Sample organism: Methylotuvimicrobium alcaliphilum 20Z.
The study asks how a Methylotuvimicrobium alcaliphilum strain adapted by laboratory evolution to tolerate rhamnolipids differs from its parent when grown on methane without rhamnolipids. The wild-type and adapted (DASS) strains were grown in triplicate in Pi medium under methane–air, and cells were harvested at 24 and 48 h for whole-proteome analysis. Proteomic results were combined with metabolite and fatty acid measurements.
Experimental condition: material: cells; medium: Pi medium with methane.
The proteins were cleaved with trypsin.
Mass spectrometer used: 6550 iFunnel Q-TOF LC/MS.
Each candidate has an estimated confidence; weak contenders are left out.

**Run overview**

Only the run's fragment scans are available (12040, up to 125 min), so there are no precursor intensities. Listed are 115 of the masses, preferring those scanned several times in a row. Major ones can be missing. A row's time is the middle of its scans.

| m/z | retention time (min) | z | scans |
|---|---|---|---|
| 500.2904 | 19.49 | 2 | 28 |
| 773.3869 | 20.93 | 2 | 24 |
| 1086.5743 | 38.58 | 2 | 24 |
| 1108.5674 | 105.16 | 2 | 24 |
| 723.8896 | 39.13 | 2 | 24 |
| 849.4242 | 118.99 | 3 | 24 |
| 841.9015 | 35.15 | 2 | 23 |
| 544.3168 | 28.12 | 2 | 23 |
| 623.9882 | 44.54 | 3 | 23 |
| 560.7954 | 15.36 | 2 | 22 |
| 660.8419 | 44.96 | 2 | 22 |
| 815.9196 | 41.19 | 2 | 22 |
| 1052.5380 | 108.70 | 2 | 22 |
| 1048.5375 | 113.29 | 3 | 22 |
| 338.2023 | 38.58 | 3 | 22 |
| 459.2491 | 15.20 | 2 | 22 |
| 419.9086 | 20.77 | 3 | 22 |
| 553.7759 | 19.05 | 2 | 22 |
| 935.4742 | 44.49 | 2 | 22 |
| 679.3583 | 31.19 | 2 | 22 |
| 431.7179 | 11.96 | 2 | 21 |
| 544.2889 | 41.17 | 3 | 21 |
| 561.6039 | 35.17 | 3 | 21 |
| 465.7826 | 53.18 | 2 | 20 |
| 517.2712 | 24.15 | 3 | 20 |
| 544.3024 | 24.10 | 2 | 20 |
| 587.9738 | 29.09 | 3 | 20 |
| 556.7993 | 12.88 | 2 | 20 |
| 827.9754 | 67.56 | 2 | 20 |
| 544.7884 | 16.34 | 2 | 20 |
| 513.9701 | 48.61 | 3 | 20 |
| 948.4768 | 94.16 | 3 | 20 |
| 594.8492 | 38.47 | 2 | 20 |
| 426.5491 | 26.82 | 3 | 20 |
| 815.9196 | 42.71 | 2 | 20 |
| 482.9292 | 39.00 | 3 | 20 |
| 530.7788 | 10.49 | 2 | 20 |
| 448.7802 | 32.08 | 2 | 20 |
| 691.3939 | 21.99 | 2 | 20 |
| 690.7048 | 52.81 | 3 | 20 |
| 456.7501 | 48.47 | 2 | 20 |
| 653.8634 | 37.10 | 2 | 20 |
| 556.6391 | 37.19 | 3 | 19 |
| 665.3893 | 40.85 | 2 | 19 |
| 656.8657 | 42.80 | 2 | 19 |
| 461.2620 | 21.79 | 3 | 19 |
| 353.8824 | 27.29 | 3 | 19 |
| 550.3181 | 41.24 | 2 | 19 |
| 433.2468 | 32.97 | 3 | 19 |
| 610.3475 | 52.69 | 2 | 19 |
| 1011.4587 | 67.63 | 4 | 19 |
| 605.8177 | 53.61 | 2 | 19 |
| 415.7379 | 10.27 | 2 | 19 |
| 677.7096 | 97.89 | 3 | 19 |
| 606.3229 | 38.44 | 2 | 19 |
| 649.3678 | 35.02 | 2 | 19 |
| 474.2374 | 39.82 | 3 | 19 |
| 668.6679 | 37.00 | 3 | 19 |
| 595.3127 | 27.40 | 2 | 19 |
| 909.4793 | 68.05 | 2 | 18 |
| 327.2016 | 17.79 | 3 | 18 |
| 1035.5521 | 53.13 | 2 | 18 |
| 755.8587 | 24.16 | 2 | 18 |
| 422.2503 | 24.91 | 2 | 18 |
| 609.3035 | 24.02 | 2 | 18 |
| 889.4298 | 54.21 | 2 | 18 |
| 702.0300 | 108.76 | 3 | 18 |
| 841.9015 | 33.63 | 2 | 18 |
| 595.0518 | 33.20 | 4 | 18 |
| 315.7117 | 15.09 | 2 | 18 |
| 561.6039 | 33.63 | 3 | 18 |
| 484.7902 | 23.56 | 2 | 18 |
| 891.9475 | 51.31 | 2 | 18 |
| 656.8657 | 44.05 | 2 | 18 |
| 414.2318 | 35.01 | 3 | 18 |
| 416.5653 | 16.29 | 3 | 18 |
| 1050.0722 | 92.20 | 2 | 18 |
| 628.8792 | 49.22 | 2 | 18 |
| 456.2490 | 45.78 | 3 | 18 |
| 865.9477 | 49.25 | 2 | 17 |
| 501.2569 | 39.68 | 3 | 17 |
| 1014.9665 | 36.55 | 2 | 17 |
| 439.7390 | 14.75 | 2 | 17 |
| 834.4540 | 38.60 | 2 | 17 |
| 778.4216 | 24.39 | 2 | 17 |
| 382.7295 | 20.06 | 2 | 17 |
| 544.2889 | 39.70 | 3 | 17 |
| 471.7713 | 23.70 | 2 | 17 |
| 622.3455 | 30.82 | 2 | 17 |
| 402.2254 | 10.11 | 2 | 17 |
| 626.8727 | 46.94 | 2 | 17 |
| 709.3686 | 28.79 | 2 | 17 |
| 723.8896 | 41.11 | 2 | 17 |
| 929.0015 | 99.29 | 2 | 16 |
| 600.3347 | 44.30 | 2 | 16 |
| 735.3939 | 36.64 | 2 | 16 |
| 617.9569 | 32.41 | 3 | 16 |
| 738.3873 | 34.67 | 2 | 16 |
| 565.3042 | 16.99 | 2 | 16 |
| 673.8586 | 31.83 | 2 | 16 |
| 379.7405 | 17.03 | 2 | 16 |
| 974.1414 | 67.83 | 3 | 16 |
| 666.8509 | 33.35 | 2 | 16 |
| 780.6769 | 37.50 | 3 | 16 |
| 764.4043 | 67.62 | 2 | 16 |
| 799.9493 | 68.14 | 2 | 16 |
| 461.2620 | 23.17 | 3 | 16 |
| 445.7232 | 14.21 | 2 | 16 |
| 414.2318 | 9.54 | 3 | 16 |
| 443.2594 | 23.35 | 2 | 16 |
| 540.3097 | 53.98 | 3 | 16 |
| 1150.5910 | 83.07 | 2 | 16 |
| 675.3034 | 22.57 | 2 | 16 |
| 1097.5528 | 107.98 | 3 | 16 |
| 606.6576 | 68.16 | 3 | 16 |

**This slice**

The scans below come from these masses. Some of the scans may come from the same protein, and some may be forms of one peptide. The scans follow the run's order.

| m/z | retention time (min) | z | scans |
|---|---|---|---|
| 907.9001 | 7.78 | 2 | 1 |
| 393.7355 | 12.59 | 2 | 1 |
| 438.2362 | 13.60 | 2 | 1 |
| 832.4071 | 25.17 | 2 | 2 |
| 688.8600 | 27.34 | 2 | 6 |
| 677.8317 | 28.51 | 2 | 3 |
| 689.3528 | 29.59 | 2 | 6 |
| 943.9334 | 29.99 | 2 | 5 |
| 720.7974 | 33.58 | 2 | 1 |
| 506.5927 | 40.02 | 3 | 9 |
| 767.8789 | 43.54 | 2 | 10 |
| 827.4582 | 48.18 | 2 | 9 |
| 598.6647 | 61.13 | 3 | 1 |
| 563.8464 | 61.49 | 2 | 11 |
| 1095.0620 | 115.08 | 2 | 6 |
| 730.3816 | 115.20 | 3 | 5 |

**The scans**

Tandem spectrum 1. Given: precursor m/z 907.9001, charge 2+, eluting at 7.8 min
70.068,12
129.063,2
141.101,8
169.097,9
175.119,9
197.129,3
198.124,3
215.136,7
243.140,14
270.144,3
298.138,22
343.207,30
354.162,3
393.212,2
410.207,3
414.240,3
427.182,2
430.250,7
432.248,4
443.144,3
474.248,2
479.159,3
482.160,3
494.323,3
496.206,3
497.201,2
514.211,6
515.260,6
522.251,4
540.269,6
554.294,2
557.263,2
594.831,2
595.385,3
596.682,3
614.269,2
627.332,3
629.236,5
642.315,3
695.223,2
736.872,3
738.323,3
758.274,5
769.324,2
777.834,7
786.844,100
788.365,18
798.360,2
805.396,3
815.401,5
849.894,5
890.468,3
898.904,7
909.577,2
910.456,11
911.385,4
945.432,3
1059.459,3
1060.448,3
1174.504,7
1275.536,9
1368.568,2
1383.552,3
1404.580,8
Matches:
  EIPAETDDEGNETAPAR | 99%
From: Chaperone protein HtpG (htpG, G4SUC0)
Matched peaks: y15++ (786.844); y3+ (343.207); int. PAE (298.138); immonium P (70.068); int. PA (169.097); y12+ (1275.536); y1+ (175.119); int. PA-CO (141.101); y13+ (1404.580); y15-H2O++ (777.834); y11+ (1174.504); precursor-H2O++ (898.904); a2+ (215.136); int. PAETD (514.211); b5+ (540.269); int. PAETDD (629.236); y8+ (815.401); b5-H2O+ (522.251); y10+ (1059.459); int. TAP (270.144); y4+ (414.240); y14++ (738.323); b13-H2O+ (1383.552); b4-H2O+ (393.212); y8-NH3+ (798.360)

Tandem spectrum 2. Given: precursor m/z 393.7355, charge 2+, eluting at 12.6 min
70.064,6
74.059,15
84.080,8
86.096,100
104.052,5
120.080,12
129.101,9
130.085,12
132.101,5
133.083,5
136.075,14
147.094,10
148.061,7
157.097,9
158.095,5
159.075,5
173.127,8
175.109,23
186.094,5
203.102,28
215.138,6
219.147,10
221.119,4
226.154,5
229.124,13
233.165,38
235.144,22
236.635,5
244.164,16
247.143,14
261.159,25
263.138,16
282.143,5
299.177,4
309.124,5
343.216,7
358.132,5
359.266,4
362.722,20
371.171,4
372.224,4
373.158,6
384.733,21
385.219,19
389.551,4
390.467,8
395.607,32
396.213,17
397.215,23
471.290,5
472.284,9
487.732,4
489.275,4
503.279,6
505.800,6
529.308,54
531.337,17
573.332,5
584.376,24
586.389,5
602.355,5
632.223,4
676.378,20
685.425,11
Matches:
  TTLNLPK | 90%
From: Isoleucine--tRNA ligase (ileS, G4SWL5)
Matched peaks: immonium L/I (86.096); b2+ (203.102); y5+ (584.376); a2+ (175.109); precursor-H2O++ (384.733); precursor-NH3++ (385.219); y2+ (244.164); a1+ (74.059); y1-NH3+ (130.085); y6+ (685.425); y1-H2O+ (129.101); immonium K-NH3 (84.080); y6++ (343.216); immonium P (70.064); y4+ (471.290); y2-H2O+ (226.154)

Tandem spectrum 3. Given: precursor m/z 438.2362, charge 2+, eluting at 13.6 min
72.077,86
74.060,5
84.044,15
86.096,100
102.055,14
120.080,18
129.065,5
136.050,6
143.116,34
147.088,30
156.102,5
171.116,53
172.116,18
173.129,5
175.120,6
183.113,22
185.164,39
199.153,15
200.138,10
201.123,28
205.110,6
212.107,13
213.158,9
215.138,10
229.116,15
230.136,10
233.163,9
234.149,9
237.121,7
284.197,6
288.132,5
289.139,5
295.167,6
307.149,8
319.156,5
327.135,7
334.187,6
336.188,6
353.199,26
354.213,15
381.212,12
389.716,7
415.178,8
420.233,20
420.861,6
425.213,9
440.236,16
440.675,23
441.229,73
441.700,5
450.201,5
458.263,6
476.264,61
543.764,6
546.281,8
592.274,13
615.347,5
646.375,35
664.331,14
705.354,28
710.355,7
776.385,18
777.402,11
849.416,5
Matches:
  VAIDGWSK | 90%
From: 1-(5-phosphoribosyl)-5-[(5-phosphoribosylamino)methylideneamino] imidazole-4-carboxamide isomerase (hisA, G4SUF3)
Matched peaks: immonium L/I (86.096); b2+ (171.116); a2+ (143.116); y6+ (705.354); y7+ (776.385); y5+ (592.274); b4-H2O+ (381.212); y2+ (234.149); b3+ (284.197); y5-NH3++ (288.132)

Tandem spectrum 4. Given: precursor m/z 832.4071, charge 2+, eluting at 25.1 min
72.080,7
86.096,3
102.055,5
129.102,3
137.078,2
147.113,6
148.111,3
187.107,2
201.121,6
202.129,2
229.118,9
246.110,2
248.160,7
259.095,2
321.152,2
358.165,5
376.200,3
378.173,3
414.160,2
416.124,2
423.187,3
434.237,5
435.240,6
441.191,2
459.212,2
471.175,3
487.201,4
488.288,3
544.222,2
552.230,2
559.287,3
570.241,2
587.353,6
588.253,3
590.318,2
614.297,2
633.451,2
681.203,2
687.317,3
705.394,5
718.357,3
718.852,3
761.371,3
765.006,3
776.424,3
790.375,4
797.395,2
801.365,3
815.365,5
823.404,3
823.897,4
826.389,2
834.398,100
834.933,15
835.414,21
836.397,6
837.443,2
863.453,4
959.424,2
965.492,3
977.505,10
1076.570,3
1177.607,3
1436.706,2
Matches:
  VEEETVNSASALWTK | 99%
From: Chaperone protein HtpG (htpG, G4SUC0)
Matched peaks: y9+ (977.505); b2+ (229.118); y2+ (248.160); immonium V (72.080); y1+ (147.113); a2+ (201.121); b3+ (358.165); immonium E (102.055); y3+ (434.237); y6+ (705.394); precursor-NH3++ (823.897); b4+ (487.201); y8+ (863.453); precursor-H2O++ (823.404); b7+ (801.365); b5+ (588.253); y10+ (1076.570); immonium L/I (86.096); y7+ (776.424); y11+ (1177.607); y1-H2O+ (129.102); y13++ (718.357); b6+ (687.317); b5-H2O+ (570.241); int. SAS (246.110); b9+ (959.424)

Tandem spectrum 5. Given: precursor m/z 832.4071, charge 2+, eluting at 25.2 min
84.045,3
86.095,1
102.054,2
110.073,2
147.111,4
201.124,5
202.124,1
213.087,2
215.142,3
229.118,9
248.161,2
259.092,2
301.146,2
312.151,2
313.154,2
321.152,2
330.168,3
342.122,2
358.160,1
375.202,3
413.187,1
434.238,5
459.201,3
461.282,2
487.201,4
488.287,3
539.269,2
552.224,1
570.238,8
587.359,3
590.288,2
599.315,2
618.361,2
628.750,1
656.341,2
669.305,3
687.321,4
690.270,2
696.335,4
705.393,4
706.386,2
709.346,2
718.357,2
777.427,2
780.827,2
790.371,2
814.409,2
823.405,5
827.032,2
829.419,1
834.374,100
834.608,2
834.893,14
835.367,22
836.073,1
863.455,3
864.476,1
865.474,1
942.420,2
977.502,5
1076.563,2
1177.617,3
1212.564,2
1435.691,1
Same precursor as scan 4 and at about the same time. The peaks in common include scan 4's y2+, y3+, y6+, y8+, y9+, y10+, y11+ and y13++.
Matches:
  VEEETVNSASALWTK | 99%
From: Chaperone protein HtpG (htpG, G4SUC0)
Matched peaks: b2+ (229.118); b5-H2O+ (570.238); y9+ (977.502); precursor-H2O++ (823.405); y3+ (434.238); a2+ (201.124); y6+ (705.393); b4+ (487.201); y1+ (147.111); b6+ (687.321); y11+ (1177.617); y8+ (863.455); b6-H2O+ (669.305); immonium E-H2O (84.045); a3+ (330.168); y13++ (718.357); y2+ (248.161); y10+ (1076.563); b12-H2O+ (1212.564); y13-H2O++ (709.346); immonium E (102.054); b9-NH3+ (942.420); y5+ (618.361); y13+ (1435.691); immonium L/I (86.095); b3+ (358.160)

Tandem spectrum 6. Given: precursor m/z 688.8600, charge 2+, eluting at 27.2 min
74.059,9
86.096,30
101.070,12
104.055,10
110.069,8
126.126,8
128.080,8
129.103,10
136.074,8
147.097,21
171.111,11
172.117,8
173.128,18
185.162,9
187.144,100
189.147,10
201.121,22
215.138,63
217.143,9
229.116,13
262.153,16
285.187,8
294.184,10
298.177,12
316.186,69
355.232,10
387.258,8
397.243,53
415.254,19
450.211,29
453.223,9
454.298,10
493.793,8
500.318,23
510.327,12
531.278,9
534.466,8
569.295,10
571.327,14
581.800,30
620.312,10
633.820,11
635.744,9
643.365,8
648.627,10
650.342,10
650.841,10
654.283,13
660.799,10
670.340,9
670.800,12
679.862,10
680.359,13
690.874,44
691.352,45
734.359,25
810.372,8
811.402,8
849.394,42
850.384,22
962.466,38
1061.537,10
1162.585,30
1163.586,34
Matches:
  TITVIDNGIGMSR | 99%
From: Chaperone protein HtpG (htpG, G4SUC0)
Matched peaks: a2+ (187.144); b3+ (316.186); b2+ (215.138); b4-H2O+ (397.243); y9+ (962.466); y11+ M+1 (1163.586); immonium L/I (86.096); y11+ (1162.585); y11++ (581.800); y4+ (450.211); y7+ (734.359); int. TV (201.121); b4+ (415.254); int. TV-CO (173.128); y2+ (262.153); precursor-H2O++ M+1 (680.359); int. ID (229.116); b5-H2O+ (510.327); b3-H2O+ (298.177); int. GI (171.111); precursor-H2O++ (679.862); y6+ (620.312); immonium M (104.055); y10+ (1061.537); y10++ (531.278); a1+ (74.059); a4+ (387.258); b6+ (643.365)

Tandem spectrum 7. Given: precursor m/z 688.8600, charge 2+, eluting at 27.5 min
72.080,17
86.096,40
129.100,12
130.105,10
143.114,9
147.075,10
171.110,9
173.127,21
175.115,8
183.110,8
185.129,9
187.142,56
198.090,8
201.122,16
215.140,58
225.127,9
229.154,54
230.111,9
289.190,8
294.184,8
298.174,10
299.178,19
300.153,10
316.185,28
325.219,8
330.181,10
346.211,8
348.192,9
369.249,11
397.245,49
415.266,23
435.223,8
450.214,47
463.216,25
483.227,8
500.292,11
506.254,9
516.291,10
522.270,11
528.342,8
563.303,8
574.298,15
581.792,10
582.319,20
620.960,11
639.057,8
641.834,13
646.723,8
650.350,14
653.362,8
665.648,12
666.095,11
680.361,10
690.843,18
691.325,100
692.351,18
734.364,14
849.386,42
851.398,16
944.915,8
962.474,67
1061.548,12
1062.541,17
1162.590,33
The same precursor as scan 6 and at about the same time. Shared peaks include scan 6's b2+, b3+, y4+, y7+, y9+, y10+, y11+ and y11++.
Matches:
  TITVIDNGIGMSR | 99%
From: Chaperone protein HtpG (htpG, G4SUC0)
Matched peaks: y9+ (962.474); b2+ (215.140); a2+ (187.142); b4-H2O+ (397.245); y4+ (450.214); y8+ (849.386); immonium L/I (86.096); y11+ (1162.590); b3+ (316.185); immonium V (72.080); int. TV (201.122); y7+ (734.364); y10+ (1061.548); y10-H2O++ (522.270); precursor-NH3++ (680.361); b3-H2O+ (298.174); y11++ (581.792); b5+ (528.342); y5+ (563.303)

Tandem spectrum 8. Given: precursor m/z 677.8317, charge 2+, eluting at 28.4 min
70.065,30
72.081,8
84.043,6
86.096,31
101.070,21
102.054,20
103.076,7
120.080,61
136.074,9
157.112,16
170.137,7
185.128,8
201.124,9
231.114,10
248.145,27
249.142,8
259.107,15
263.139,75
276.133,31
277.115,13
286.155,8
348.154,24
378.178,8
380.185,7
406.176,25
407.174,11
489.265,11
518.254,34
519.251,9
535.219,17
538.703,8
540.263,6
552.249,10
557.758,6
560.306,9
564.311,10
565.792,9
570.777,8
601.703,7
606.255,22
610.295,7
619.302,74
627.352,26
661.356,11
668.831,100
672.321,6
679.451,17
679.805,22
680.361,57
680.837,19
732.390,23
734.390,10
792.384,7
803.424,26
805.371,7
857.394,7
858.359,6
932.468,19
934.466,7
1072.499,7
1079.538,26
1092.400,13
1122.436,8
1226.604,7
Matches:
  QFFEALTGDQAK | 99%
From: Chaperone protein HtpG (htpG, G4SUC0)
Matched peaks: precursor-H2O++ (668.831); y6+ (619.302); immonium F (120.080); y5+ (518.254); immonium L/I (86.096); b2+ (276.133); y10+ (1079.538); y8+ (803.424); b3-NH3+ (406.176); int. FEA (348.154); y7+ (732.390); b5-NH3+ (606.255); a1+ (101.070); immonium E (102.054); y9+ (932.468); b4-NH3+ (535.219); b2-NH3+ (259.107); b4+ (552.249); y2-NH3+ (201.124); int. AL (185.128); y11+ (1226.604); y10++ (540.263); immonium E-H2O (84.043)

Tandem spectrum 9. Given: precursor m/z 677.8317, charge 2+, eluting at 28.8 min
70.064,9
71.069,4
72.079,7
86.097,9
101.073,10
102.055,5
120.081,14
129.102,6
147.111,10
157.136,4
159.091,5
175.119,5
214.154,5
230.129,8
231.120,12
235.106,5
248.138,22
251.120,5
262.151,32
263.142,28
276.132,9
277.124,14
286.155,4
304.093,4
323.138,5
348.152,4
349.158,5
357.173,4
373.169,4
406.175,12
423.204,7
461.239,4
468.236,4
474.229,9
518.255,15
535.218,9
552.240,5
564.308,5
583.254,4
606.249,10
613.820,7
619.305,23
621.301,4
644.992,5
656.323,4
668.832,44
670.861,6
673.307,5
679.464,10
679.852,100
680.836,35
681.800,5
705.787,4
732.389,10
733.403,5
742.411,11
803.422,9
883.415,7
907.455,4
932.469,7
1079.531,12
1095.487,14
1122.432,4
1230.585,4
Same precursor as scan 8 and at about the same time. Shared peaks include scan 8's b2+, b4+, y5+, y6+, y7+, y8+, y9+ and y10+.
Matches:
  QFFEALTGDQAK | 99%
From: Chaperone protein HtpG (htpG, G4SUC0)
Matched peaks: precursor-H2O++ (668.832); y6+ (619.305); a2+ (248.138); y5+ (518.255); immonium F (120.081); y10+ (1079.531); b3-NH3+ (406.175); y7+ (732.389); b5-NH3+ (606.249); a1+ (101.073); y1+ (147.111); b4-NH3+ (535.218); b2+ (276.132); immonium L/I (86.097); y8+ (803.422); y9+ (932.469); b3+ (423.204); y1-H2O+ (129.102); b4+ (552.240); immonium E (102.055); int. FEA (348.152); y4+ (461.239)

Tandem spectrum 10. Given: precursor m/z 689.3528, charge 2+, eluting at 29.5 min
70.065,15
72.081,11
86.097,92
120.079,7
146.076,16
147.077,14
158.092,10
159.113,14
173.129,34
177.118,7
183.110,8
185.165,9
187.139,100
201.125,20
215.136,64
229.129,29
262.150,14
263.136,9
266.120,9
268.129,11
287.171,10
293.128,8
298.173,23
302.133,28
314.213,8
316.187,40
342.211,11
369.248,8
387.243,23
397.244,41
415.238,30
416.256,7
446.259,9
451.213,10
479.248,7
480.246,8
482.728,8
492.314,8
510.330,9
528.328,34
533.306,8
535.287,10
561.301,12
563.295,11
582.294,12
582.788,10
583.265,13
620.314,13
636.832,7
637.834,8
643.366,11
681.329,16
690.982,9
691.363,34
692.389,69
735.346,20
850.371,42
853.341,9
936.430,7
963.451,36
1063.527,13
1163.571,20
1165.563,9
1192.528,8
Compared with scan 6, this peptide measures about 0.99 Da heavier. The peaks in common include scan 6's b2+, b3+, b6+, y2+ and y6+. Moved by the same mass, divided by the ion's charge: scan 6's y7+ to 735.346, y9+ to 963.451, y11+ to 1163.571, y11++ to 582.294.
Matches:
  TITVIDN[+0.9840]GIGMSR | 99%
From: Chaperone protein HtpG (htpG, G4SUC0)
Matched peaks: immonium L/I (86.097); b2+ (215.136); y8+ (850.371); b4-H2O+ (397.244); b3+ (316.187); y9+ (963.451); b3-H2O+ (298.173); y7+ (735.346); y11+ (1163.571); y2+ (262.150); y6+ (620.314); y11++ (582.294); y5+ (563.295); immonium V (72.081); b6+ (643.366); y1-NH3+ (158.092); b5-H2O+ (510.330)

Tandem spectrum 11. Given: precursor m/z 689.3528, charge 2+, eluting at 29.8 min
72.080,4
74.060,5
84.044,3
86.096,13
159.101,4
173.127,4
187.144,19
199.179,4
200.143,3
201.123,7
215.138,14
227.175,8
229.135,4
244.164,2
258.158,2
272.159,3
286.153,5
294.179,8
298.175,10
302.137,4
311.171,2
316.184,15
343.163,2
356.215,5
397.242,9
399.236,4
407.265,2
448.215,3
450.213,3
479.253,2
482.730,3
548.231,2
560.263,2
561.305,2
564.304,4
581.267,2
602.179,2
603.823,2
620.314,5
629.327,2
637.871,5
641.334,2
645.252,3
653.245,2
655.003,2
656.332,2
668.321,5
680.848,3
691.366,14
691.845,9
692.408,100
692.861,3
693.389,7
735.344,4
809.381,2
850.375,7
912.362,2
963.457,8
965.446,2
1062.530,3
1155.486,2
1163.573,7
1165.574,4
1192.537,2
The same precursor as scan 10 and at about the same time. Recurring here: scan 10's b2+, b3+, y6+, y7+, y8+, y9+ and y11+.
Matches:
  TITVIDN[+0.9840]GIGMSR | 99%
From: Chaperone protein HtpG (htpG, G4SUC0)
Matched peaks: a2+ (187.144); b3+ (316.184); b2+ (215.138); immonium L/I (86.096); b3-H2O+ (298.175); b4-H2O+ (397.242); y9+ (963.457); y11+ (1163.573); y8+ (850.375); y6+ (620.314); a1+ (74.060); y7+ (735.344); immonium V (72.080); y10+ (1062.530); y4+ (450.213); precursor-NH3++ (680.848); int. N[+0.9840]GIG (343.163)

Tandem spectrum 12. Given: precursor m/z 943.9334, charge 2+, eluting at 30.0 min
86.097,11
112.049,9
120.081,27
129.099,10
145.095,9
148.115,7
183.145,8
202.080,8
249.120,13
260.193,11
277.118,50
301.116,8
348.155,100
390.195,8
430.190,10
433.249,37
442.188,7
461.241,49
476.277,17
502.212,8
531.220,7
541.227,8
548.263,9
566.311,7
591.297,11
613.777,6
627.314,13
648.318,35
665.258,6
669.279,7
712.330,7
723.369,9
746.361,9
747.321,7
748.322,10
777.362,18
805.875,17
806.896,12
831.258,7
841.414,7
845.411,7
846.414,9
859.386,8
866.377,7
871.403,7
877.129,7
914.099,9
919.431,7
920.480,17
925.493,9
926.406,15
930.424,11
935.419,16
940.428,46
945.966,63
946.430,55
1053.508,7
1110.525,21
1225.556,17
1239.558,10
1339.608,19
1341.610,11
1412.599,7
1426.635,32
Matches:
  FEALSNDGIYEGDSELK | 99%
From: Chaperone protein HtpG (htpG, G4SUC0)
Matched peaks: b3+ (348.155); b2+ (277.118); b4+ (461.241); y8+ (940.428); y6+ (648.318); y13+ (1426.635); immonium F (120.081); b10+ (1110.525); y12+ (1339.608); y7+ (777.362); y11+ (1225.556); y15++ (805.875); y4+ (476.277); precursor-NH3++ (935.419); a2+ (249.120); y2+ (260.193); b9-NH3+ (930.424); y5+ (591.297); immonium L/I (86.097); b11+ (1239.558); int. LSND (430.190); b5+ (548.263); y9+ (1053.508)

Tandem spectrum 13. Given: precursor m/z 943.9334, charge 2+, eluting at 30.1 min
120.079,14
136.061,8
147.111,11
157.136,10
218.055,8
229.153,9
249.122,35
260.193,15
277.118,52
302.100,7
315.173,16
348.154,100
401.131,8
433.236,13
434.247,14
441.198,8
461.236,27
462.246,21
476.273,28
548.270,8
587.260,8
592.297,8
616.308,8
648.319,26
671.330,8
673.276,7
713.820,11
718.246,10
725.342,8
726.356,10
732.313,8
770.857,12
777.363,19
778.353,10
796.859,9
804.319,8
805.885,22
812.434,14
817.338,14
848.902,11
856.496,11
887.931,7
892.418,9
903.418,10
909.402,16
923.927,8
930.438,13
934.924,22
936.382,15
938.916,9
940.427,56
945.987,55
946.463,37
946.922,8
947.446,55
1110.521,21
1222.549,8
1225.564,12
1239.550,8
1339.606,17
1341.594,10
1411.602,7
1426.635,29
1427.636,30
The same precursor as scan 12 and at about the same time. The peaks in common include that scan's y4+, y6+, y7+, y8+, y11+, y12+, y13+ and y15++.
Matches:
  FEALSNDGIYEGDSELK | 99%
From: Chaperone protein HtpG (htpG, G4SUC0)
Matched peaks: b3+ (348.154); y8+ (940.427); b9+ (947.446); b2+ (277.118); a2+ (249.122); y13+ M+1 (1427.636); y13+ (1426.635); y4+ (476.273); b4+ (461.236); y6+ (648.319); y15++ (805.885); precursor-H2O++ (934.924); b10+ (1110.521); y7+ (777.363); y12+ (1339.606); y2+ (260.193); b8-NH3+ (817.338); immonium F (120.079); y11+ (1225.564); y13++ (713.820); y1+ (147.111); b11+ (1239.550); b5+ (548.270); int. EGD (302.100); b13+ (1411.602)

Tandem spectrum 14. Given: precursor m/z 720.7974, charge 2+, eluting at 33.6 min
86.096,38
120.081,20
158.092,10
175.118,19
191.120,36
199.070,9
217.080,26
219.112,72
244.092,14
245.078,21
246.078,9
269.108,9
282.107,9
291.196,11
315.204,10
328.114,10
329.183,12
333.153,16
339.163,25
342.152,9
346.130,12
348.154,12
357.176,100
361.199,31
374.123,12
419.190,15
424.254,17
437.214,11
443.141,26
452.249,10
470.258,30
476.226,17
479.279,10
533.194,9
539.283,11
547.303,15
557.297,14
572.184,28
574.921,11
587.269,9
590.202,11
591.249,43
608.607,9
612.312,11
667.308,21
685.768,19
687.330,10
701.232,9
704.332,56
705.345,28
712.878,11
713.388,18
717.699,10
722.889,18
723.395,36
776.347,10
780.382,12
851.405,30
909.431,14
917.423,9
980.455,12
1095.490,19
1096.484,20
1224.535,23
Matches:
  ESEDEFLDDWR | 99%
From: Chaperone protein HtpG (htpG, G4SUC0)
Matched peaks: y5+ (704.332); y4+ (591.249); immonium L/I (86.096); y2+ (361.199); y6+ (851.405); b5-H2O+ (572.184); b2+ (217.080); b4-H2O+ (443.141); y9+ (1224.535); y8+ M+1 (1096.484); immonium F (120.081); y8+ (1095.490); y1+ (175.118); y3+ (476.226); b3+ (346.130); y7+ (980.455); b5+ (590.202); b3-H2O+ (328.114); y1-NH3+ (158.092); b2-H2O+ (199.070)

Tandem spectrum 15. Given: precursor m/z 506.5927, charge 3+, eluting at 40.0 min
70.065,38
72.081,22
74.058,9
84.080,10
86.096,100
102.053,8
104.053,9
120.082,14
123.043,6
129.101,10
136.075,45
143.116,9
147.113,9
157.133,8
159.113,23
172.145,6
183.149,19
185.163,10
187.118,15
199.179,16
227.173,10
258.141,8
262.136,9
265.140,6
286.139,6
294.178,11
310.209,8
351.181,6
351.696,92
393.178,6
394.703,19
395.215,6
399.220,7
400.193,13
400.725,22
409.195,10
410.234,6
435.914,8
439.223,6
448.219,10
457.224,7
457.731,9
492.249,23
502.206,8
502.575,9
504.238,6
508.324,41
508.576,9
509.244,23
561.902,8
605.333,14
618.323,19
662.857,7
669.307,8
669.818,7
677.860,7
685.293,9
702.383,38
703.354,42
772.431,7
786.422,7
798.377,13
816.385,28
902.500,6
Matches:
  YSDHISLPIVMDK | 99%
From: Chaperone protein HtpG (htpG, G4SUC0)
Matched peaks: immonium L/I (86.096); y6++ (351.696); immonium Y (136.075); y6+ (702.383); immonium P (70.065); b7+ (816.385); y4+ (492.249); immonium V (72.081); y5+ (605.333); b7-H2O+ (798.377); y1-H2O+ (129.101); immonium K-NH3 (84.080); b8-H2O++ (448.219); y1+ (147.113); immonium M (104.053); b6-H2O+ (685.293); y2+ (262.136); int. PIV (310.209); y12++ (677.860); b8++ (457.224); y3+ (393.178); y8+ (902.500)

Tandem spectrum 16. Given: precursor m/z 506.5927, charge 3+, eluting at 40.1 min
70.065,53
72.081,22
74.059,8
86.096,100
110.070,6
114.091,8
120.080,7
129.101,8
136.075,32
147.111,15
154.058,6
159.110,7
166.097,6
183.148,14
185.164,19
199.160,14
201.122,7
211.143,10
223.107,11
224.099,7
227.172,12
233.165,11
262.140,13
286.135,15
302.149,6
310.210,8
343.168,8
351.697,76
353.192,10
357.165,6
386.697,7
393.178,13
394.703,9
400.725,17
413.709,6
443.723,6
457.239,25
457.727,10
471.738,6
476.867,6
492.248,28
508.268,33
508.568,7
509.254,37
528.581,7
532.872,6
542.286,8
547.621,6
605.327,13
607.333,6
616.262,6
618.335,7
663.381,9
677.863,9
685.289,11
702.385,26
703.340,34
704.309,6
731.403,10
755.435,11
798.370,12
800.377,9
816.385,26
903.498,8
Same precursor as scan 15 and at about the same time. Recurring here: that scan's y1+, y2+, y3+, y4+, y5+, y6+, y6++ and y12++.
Matches:
  YSDHISLPIVMDK | 99%
From: Chaperone protein HtpG (htpG, G4SUC0)
Matched peaks: immonium L/I (86.096); y6++ (351.697); immonium P (70.065); immonium Y (136.075); y4+ (492.248); b7+ (816.385); y6+ (702.385); immonium V (72.081); y1+ (147.111); int. LP-CO (183.148); y5+ (605.327); y3+ (393.178); y2+ (262.140); b7-H2O+ (798.370); a2+ (223.107); b6-H2O+ (685.289); int. LP (211.143); y12++ (677.863); y1++ (74.059); int. PIV (310.210); y1-H2O+ (129.101); int. IS (201.122); b5+ (616.262); immonium H (110.070)

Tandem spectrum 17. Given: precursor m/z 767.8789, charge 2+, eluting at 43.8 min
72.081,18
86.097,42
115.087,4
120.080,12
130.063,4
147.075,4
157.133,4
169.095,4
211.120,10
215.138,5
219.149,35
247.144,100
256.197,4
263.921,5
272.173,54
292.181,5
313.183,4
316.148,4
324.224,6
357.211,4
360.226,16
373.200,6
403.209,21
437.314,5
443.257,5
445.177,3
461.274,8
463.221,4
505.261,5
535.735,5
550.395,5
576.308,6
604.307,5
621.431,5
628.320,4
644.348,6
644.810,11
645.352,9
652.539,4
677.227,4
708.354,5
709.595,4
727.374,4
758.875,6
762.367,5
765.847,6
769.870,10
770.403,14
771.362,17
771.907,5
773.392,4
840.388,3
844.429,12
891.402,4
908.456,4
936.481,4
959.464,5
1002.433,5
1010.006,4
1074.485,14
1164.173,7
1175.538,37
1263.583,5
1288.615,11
Matches:
  VFITDDAEQLMPR | 99%
From: Chaperone protein HtpG (htpG, G4SUC0)
Matched peaks: b2+ (247.144); y2+ (272.173); immonium L/I (86.097); y10+ (1175.538); a2+ (219.149); y3+ (403.209); immonium V (72.081); b3+ (360.226); y9+ (1074.485); immonium F (120.080); y7+ (844.429); y11+ (1288.615); y11++ (644.810); b4+ (461.274); y5+ (644.348); b5+ (576.308); precursor-H2O++ (758.875); int. IT (215.138); y8+ (959.464); b7+ (762.367); b4-H2O+ (443.257); b9-NH3+ (1002.433); b11+ (1263.583); y6+ (773.392); b8+ (891.402)

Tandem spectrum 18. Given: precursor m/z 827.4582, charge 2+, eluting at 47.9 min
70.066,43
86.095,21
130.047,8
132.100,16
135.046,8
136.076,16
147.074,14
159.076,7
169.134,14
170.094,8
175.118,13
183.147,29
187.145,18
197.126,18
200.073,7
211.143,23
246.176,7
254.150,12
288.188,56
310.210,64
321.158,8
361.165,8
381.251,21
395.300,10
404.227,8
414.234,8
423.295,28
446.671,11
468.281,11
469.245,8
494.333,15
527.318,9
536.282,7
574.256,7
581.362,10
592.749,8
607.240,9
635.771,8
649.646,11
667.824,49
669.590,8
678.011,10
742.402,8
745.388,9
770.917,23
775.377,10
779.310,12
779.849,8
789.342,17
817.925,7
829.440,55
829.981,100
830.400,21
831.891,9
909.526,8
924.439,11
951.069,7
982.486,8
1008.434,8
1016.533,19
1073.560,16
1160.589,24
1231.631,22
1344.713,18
Matches:
  IPVIASGGITNLDDIR | 99%
From: 1-(5-phosphoribosyl)-5-[(5-phosphoribosylamino)methylideneamino] imidazole-4-carboxamide isomerase (hisA, G4SUF3)
Matched peaks: b3+ (310.210); immonium P (70.066); a2+ (183.147); b4+ (423.295); y11+ (1160.589); y15++ (770.917); b2+ (211.143); y12+ (1231.631); immonium L/I (86.095); y9+ (1016.533); y13+ (1344.713); y10+ (1073.560); b5+ (494.333); y1+ (175.118); int. PVIAS (468.281); a4+ (395.300); b6+ (581.362); y6+ (745.388); b10+ (909.526)

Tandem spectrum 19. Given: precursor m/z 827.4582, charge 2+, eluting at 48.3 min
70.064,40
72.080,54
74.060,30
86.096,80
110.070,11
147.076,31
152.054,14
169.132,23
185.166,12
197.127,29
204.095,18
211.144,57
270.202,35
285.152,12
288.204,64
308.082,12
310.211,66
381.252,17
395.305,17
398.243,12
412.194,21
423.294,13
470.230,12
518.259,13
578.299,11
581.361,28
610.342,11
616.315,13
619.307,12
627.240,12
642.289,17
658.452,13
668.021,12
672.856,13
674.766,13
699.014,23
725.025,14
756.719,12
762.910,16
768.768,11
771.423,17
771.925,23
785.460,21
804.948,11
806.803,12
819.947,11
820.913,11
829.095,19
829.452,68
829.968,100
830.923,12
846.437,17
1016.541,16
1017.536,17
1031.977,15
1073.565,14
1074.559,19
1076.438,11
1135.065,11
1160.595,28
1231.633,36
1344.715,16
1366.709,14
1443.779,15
Same precursor as scan 18 and at about the same time. The peaks in common include that scan's b3+, b4+, b6+, y9+, y10+, y11+, y12+ and y13+.
Matches:
  IPVIASGGITNLDDIR | 99%
From: 1-(5-phosphoribosyl)-5-[(5-phosphoribosylamino)methylideneamino] imidazole-4-carboxamide isomerase (hisA, G4SUF3)
Matched peaks: immonium L/I (86.096); b3+ (310.211); y2+ (288.204); b2+ (211.144); immonium V (72.080); immonium P (70.064); y12+ (1231.633); immonium T (74.060); int. PV (197.127); b6+ (581.361); y11+ (1160.595); int. PV-CO (169.132); y10+ M+1 (1074.559); y9+ M+1 (1017.536); int. PVIA (381.252); y7+ (846.437); a4+ (395.305); y9+ (1016.541); y13+ (1344.715); y14+ (1443.779); y10+ (1073.565); b14+ (1366.709); y4+ (518.259); y13++ (672.856); y12++ (616.315); b4+ (423.294)

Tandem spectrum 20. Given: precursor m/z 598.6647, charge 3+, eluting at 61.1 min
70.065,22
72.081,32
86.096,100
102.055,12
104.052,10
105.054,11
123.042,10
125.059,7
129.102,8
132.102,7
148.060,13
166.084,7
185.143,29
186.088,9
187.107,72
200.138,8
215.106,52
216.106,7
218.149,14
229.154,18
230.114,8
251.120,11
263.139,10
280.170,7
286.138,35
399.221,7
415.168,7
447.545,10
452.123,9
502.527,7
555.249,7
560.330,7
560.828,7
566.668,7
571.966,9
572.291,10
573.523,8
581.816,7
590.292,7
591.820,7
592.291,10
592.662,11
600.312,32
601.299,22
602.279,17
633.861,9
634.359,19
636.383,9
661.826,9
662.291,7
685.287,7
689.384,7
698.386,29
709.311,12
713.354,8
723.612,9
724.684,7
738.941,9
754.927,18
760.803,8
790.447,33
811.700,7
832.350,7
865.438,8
Matches:
  DVAIEFPGHIIVGLDAK | 90%
From: 1-(5-phosphoribosyl)-5-[(5-phosphoribosylamino)methylideneamino] imidazole-4-carboxamide isomerase (hisA, G4SUF3)
Matched peaks: immonium L/I (86.096); a2+ (187.107); b2+ (215.106); b3+ (286.138); y15++ (790.447); immonium V (72.081); y13++ (698.386); immonium P (70.065); y14++ (754.927); y2+ (218.149); immonium E (102.055); precursor-H2O+++ (592.662); y12++ (633.861); y2-H2O+ (200.138); y1-H2O+ (129.102); y13-H2O++ (689.384); b4+ (399.221); y11++ M+1 (560.828); y11++ (560.330)

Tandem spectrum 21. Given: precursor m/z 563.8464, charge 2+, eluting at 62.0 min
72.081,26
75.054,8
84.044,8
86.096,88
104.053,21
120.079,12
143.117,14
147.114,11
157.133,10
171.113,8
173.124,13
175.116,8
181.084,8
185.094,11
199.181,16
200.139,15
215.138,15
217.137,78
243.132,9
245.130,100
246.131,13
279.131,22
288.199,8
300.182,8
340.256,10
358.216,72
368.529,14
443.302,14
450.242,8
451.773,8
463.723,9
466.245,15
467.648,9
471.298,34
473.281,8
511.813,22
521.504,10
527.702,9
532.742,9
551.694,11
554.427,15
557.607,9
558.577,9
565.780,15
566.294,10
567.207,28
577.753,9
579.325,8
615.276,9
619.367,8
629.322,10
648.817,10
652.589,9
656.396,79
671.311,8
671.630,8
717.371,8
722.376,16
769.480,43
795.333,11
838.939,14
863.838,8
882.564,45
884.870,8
Matches:
  MLLIPAIDLK | 90%
From: 1-(5-phosphoribosyl)-5-[(5-phosphoribosylamino)methylideneamino] imidazole-4-carboxamide isomerase (hisA, G4SUF3)
Matched peaks: b2+ (245.130); immonium L/I (86.096); y6+ (656.396); a2+ (217.137); b3+ (358.216); y8+ (882.564); y7+ (769.480); b4+ (471.298); immonium M (104.053); a4+ (443.302); y1+ (147.114)

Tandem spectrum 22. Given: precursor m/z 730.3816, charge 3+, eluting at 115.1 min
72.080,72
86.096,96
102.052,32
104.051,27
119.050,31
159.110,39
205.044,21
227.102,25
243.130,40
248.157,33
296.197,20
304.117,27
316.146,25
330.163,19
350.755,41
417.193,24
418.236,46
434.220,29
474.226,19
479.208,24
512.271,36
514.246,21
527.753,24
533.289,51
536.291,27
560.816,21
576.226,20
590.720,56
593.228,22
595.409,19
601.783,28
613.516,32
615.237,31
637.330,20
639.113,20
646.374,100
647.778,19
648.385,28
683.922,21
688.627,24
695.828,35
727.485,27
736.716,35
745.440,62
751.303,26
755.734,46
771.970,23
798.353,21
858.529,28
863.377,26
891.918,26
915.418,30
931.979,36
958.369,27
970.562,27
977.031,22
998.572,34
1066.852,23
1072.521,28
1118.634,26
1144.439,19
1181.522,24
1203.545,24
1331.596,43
Matches:
  TDLSPEIESVMEIVIDGLTK | 90%
From: Formylmethanofuran--tetrahydromethanopterin formyltransferase (ffsA, G4SVI6)
Matched peaks: y6+ (646.374); immonium L/I (86.096); immonium V (72.080); y7+ (745.440); y5+ (533.289); b12+ (1331.596); y2+ (248.157); y8+ (858.529); immonium M (104.051); int. DLS (316.146); b4+ (417.193); b5+ (514.246); b3+ (330.163)

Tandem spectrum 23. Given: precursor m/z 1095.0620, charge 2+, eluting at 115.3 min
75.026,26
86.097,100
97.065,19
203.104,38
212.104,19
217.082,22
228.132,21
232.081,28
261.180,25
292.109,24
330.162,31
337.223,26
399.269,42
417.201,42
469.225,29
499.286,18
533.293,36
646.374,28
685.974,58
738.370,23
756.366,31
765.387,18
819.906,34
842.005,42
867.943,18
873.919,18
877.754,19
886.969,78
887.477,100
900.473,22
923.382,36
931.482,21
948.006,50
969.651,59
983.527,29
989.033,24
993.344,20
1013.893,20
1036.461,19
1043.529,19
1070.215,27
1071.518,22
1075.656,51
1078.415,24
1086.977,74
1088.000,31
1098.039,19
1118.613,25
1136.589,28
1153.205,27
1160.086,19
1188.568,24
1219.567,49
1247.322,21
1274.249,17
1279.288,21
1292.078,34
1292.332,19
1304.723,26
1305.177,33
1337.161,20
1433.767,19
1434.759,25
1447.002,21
The same neutral mass as scan 22, at another charge and at about the same time. Shared peaks include scan 22's b3+, b4+, y5+ and y6+.
Matches:
  TDLSPEIESVMEIVIDGLTK | 90%
From: Formylmethanofuran--tetrahydromethanopterin formyltransferase (ffsA, G4SVI6)
Matched peaks: immonium L/I (86.097); y16++ M+1 (887.477); y16++ (886.969); b4+ (417.201); y5+ (533.293); b3+ (330.162); b7+ (756.366); y6+ (646.374); y12+ (1304.723); y10+ (1118.613); y13+ M+1 (1434.759); b7-H2O+ (738.370); b2+ (217.082); b10+ (1071.518); a10+ (1043.529); y13+ (1433.767)

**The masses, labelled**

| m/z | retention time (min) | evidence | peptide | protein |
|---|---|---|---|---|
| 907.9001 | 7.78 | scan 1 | EIPAETDDEGNETAPAR | htpG |
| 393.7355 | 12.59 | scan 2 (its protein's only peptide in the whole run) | TTLNLPK | ileS (rests on one peptide) |
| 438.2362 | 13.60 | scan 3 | VAIDGWSK | hisA |
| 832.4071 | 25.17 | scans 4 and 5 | VEEETVNSASALWTK | htpG |
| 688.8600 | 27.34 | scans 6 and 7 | TITVIDNGIGMSR | htpG |
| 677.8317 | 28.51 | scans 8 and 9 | QFFEALTGDQAK | htpG |
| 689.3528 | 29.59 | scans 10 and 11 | TITVIDN[+0.9840]GIGMSR | htpG |
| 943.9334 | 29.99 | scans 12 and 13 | FEALSNDGIYEGDSELK | htpG |
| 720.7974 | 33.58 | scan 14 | ESEDEFLDDWR | htpG |
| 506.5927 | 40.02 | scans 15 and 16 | YSDHISLPIVMDK | htpG |
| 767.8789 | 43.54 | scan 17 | VFITDDAEQLMPR | htpG |
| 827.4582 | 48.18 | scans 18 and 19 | IPVIASGGITNLDDIR | hisA |
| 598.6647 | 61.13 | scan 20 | DVAIEFPGHIIVGLDAK | hisA |
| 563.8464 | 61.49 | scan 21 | MLLIPAIDLK | hisA |
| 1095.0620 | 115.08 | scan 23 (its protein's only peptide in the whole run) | TDLSPEIESVMEIVIDGLTK | ffsA (rests on one peptide) |
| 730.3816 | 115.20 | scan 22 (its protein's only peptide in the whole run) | TDLSPEIESVMEIVIDGLTK | ffsA (rests on one peptide) |

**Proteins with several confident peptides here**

- Scans 1, 4, 5, 6, 7, 8, 9, 10, 11, 12, 13, 14, 15, 16 and 17: 8 peptides of Chaperone protein HtpG (htpG, G4SUC0). These scans cover residues 51-67, 78-90, 107-118, 185-195, 203-247 and 315-327 of its 639 residues.
- Scans 3, 18, 19, 20 and 21: 4 peptides of 1-(5-phosphoribosyl)-5-[(5-phosphoribosylamino)methylideneamino] imidazole-4-carboxamide isomerase (hisA, G4SUF3). These scans cover residues 1-10, 116-132, 136-143 and 192-207 of its 245 residues.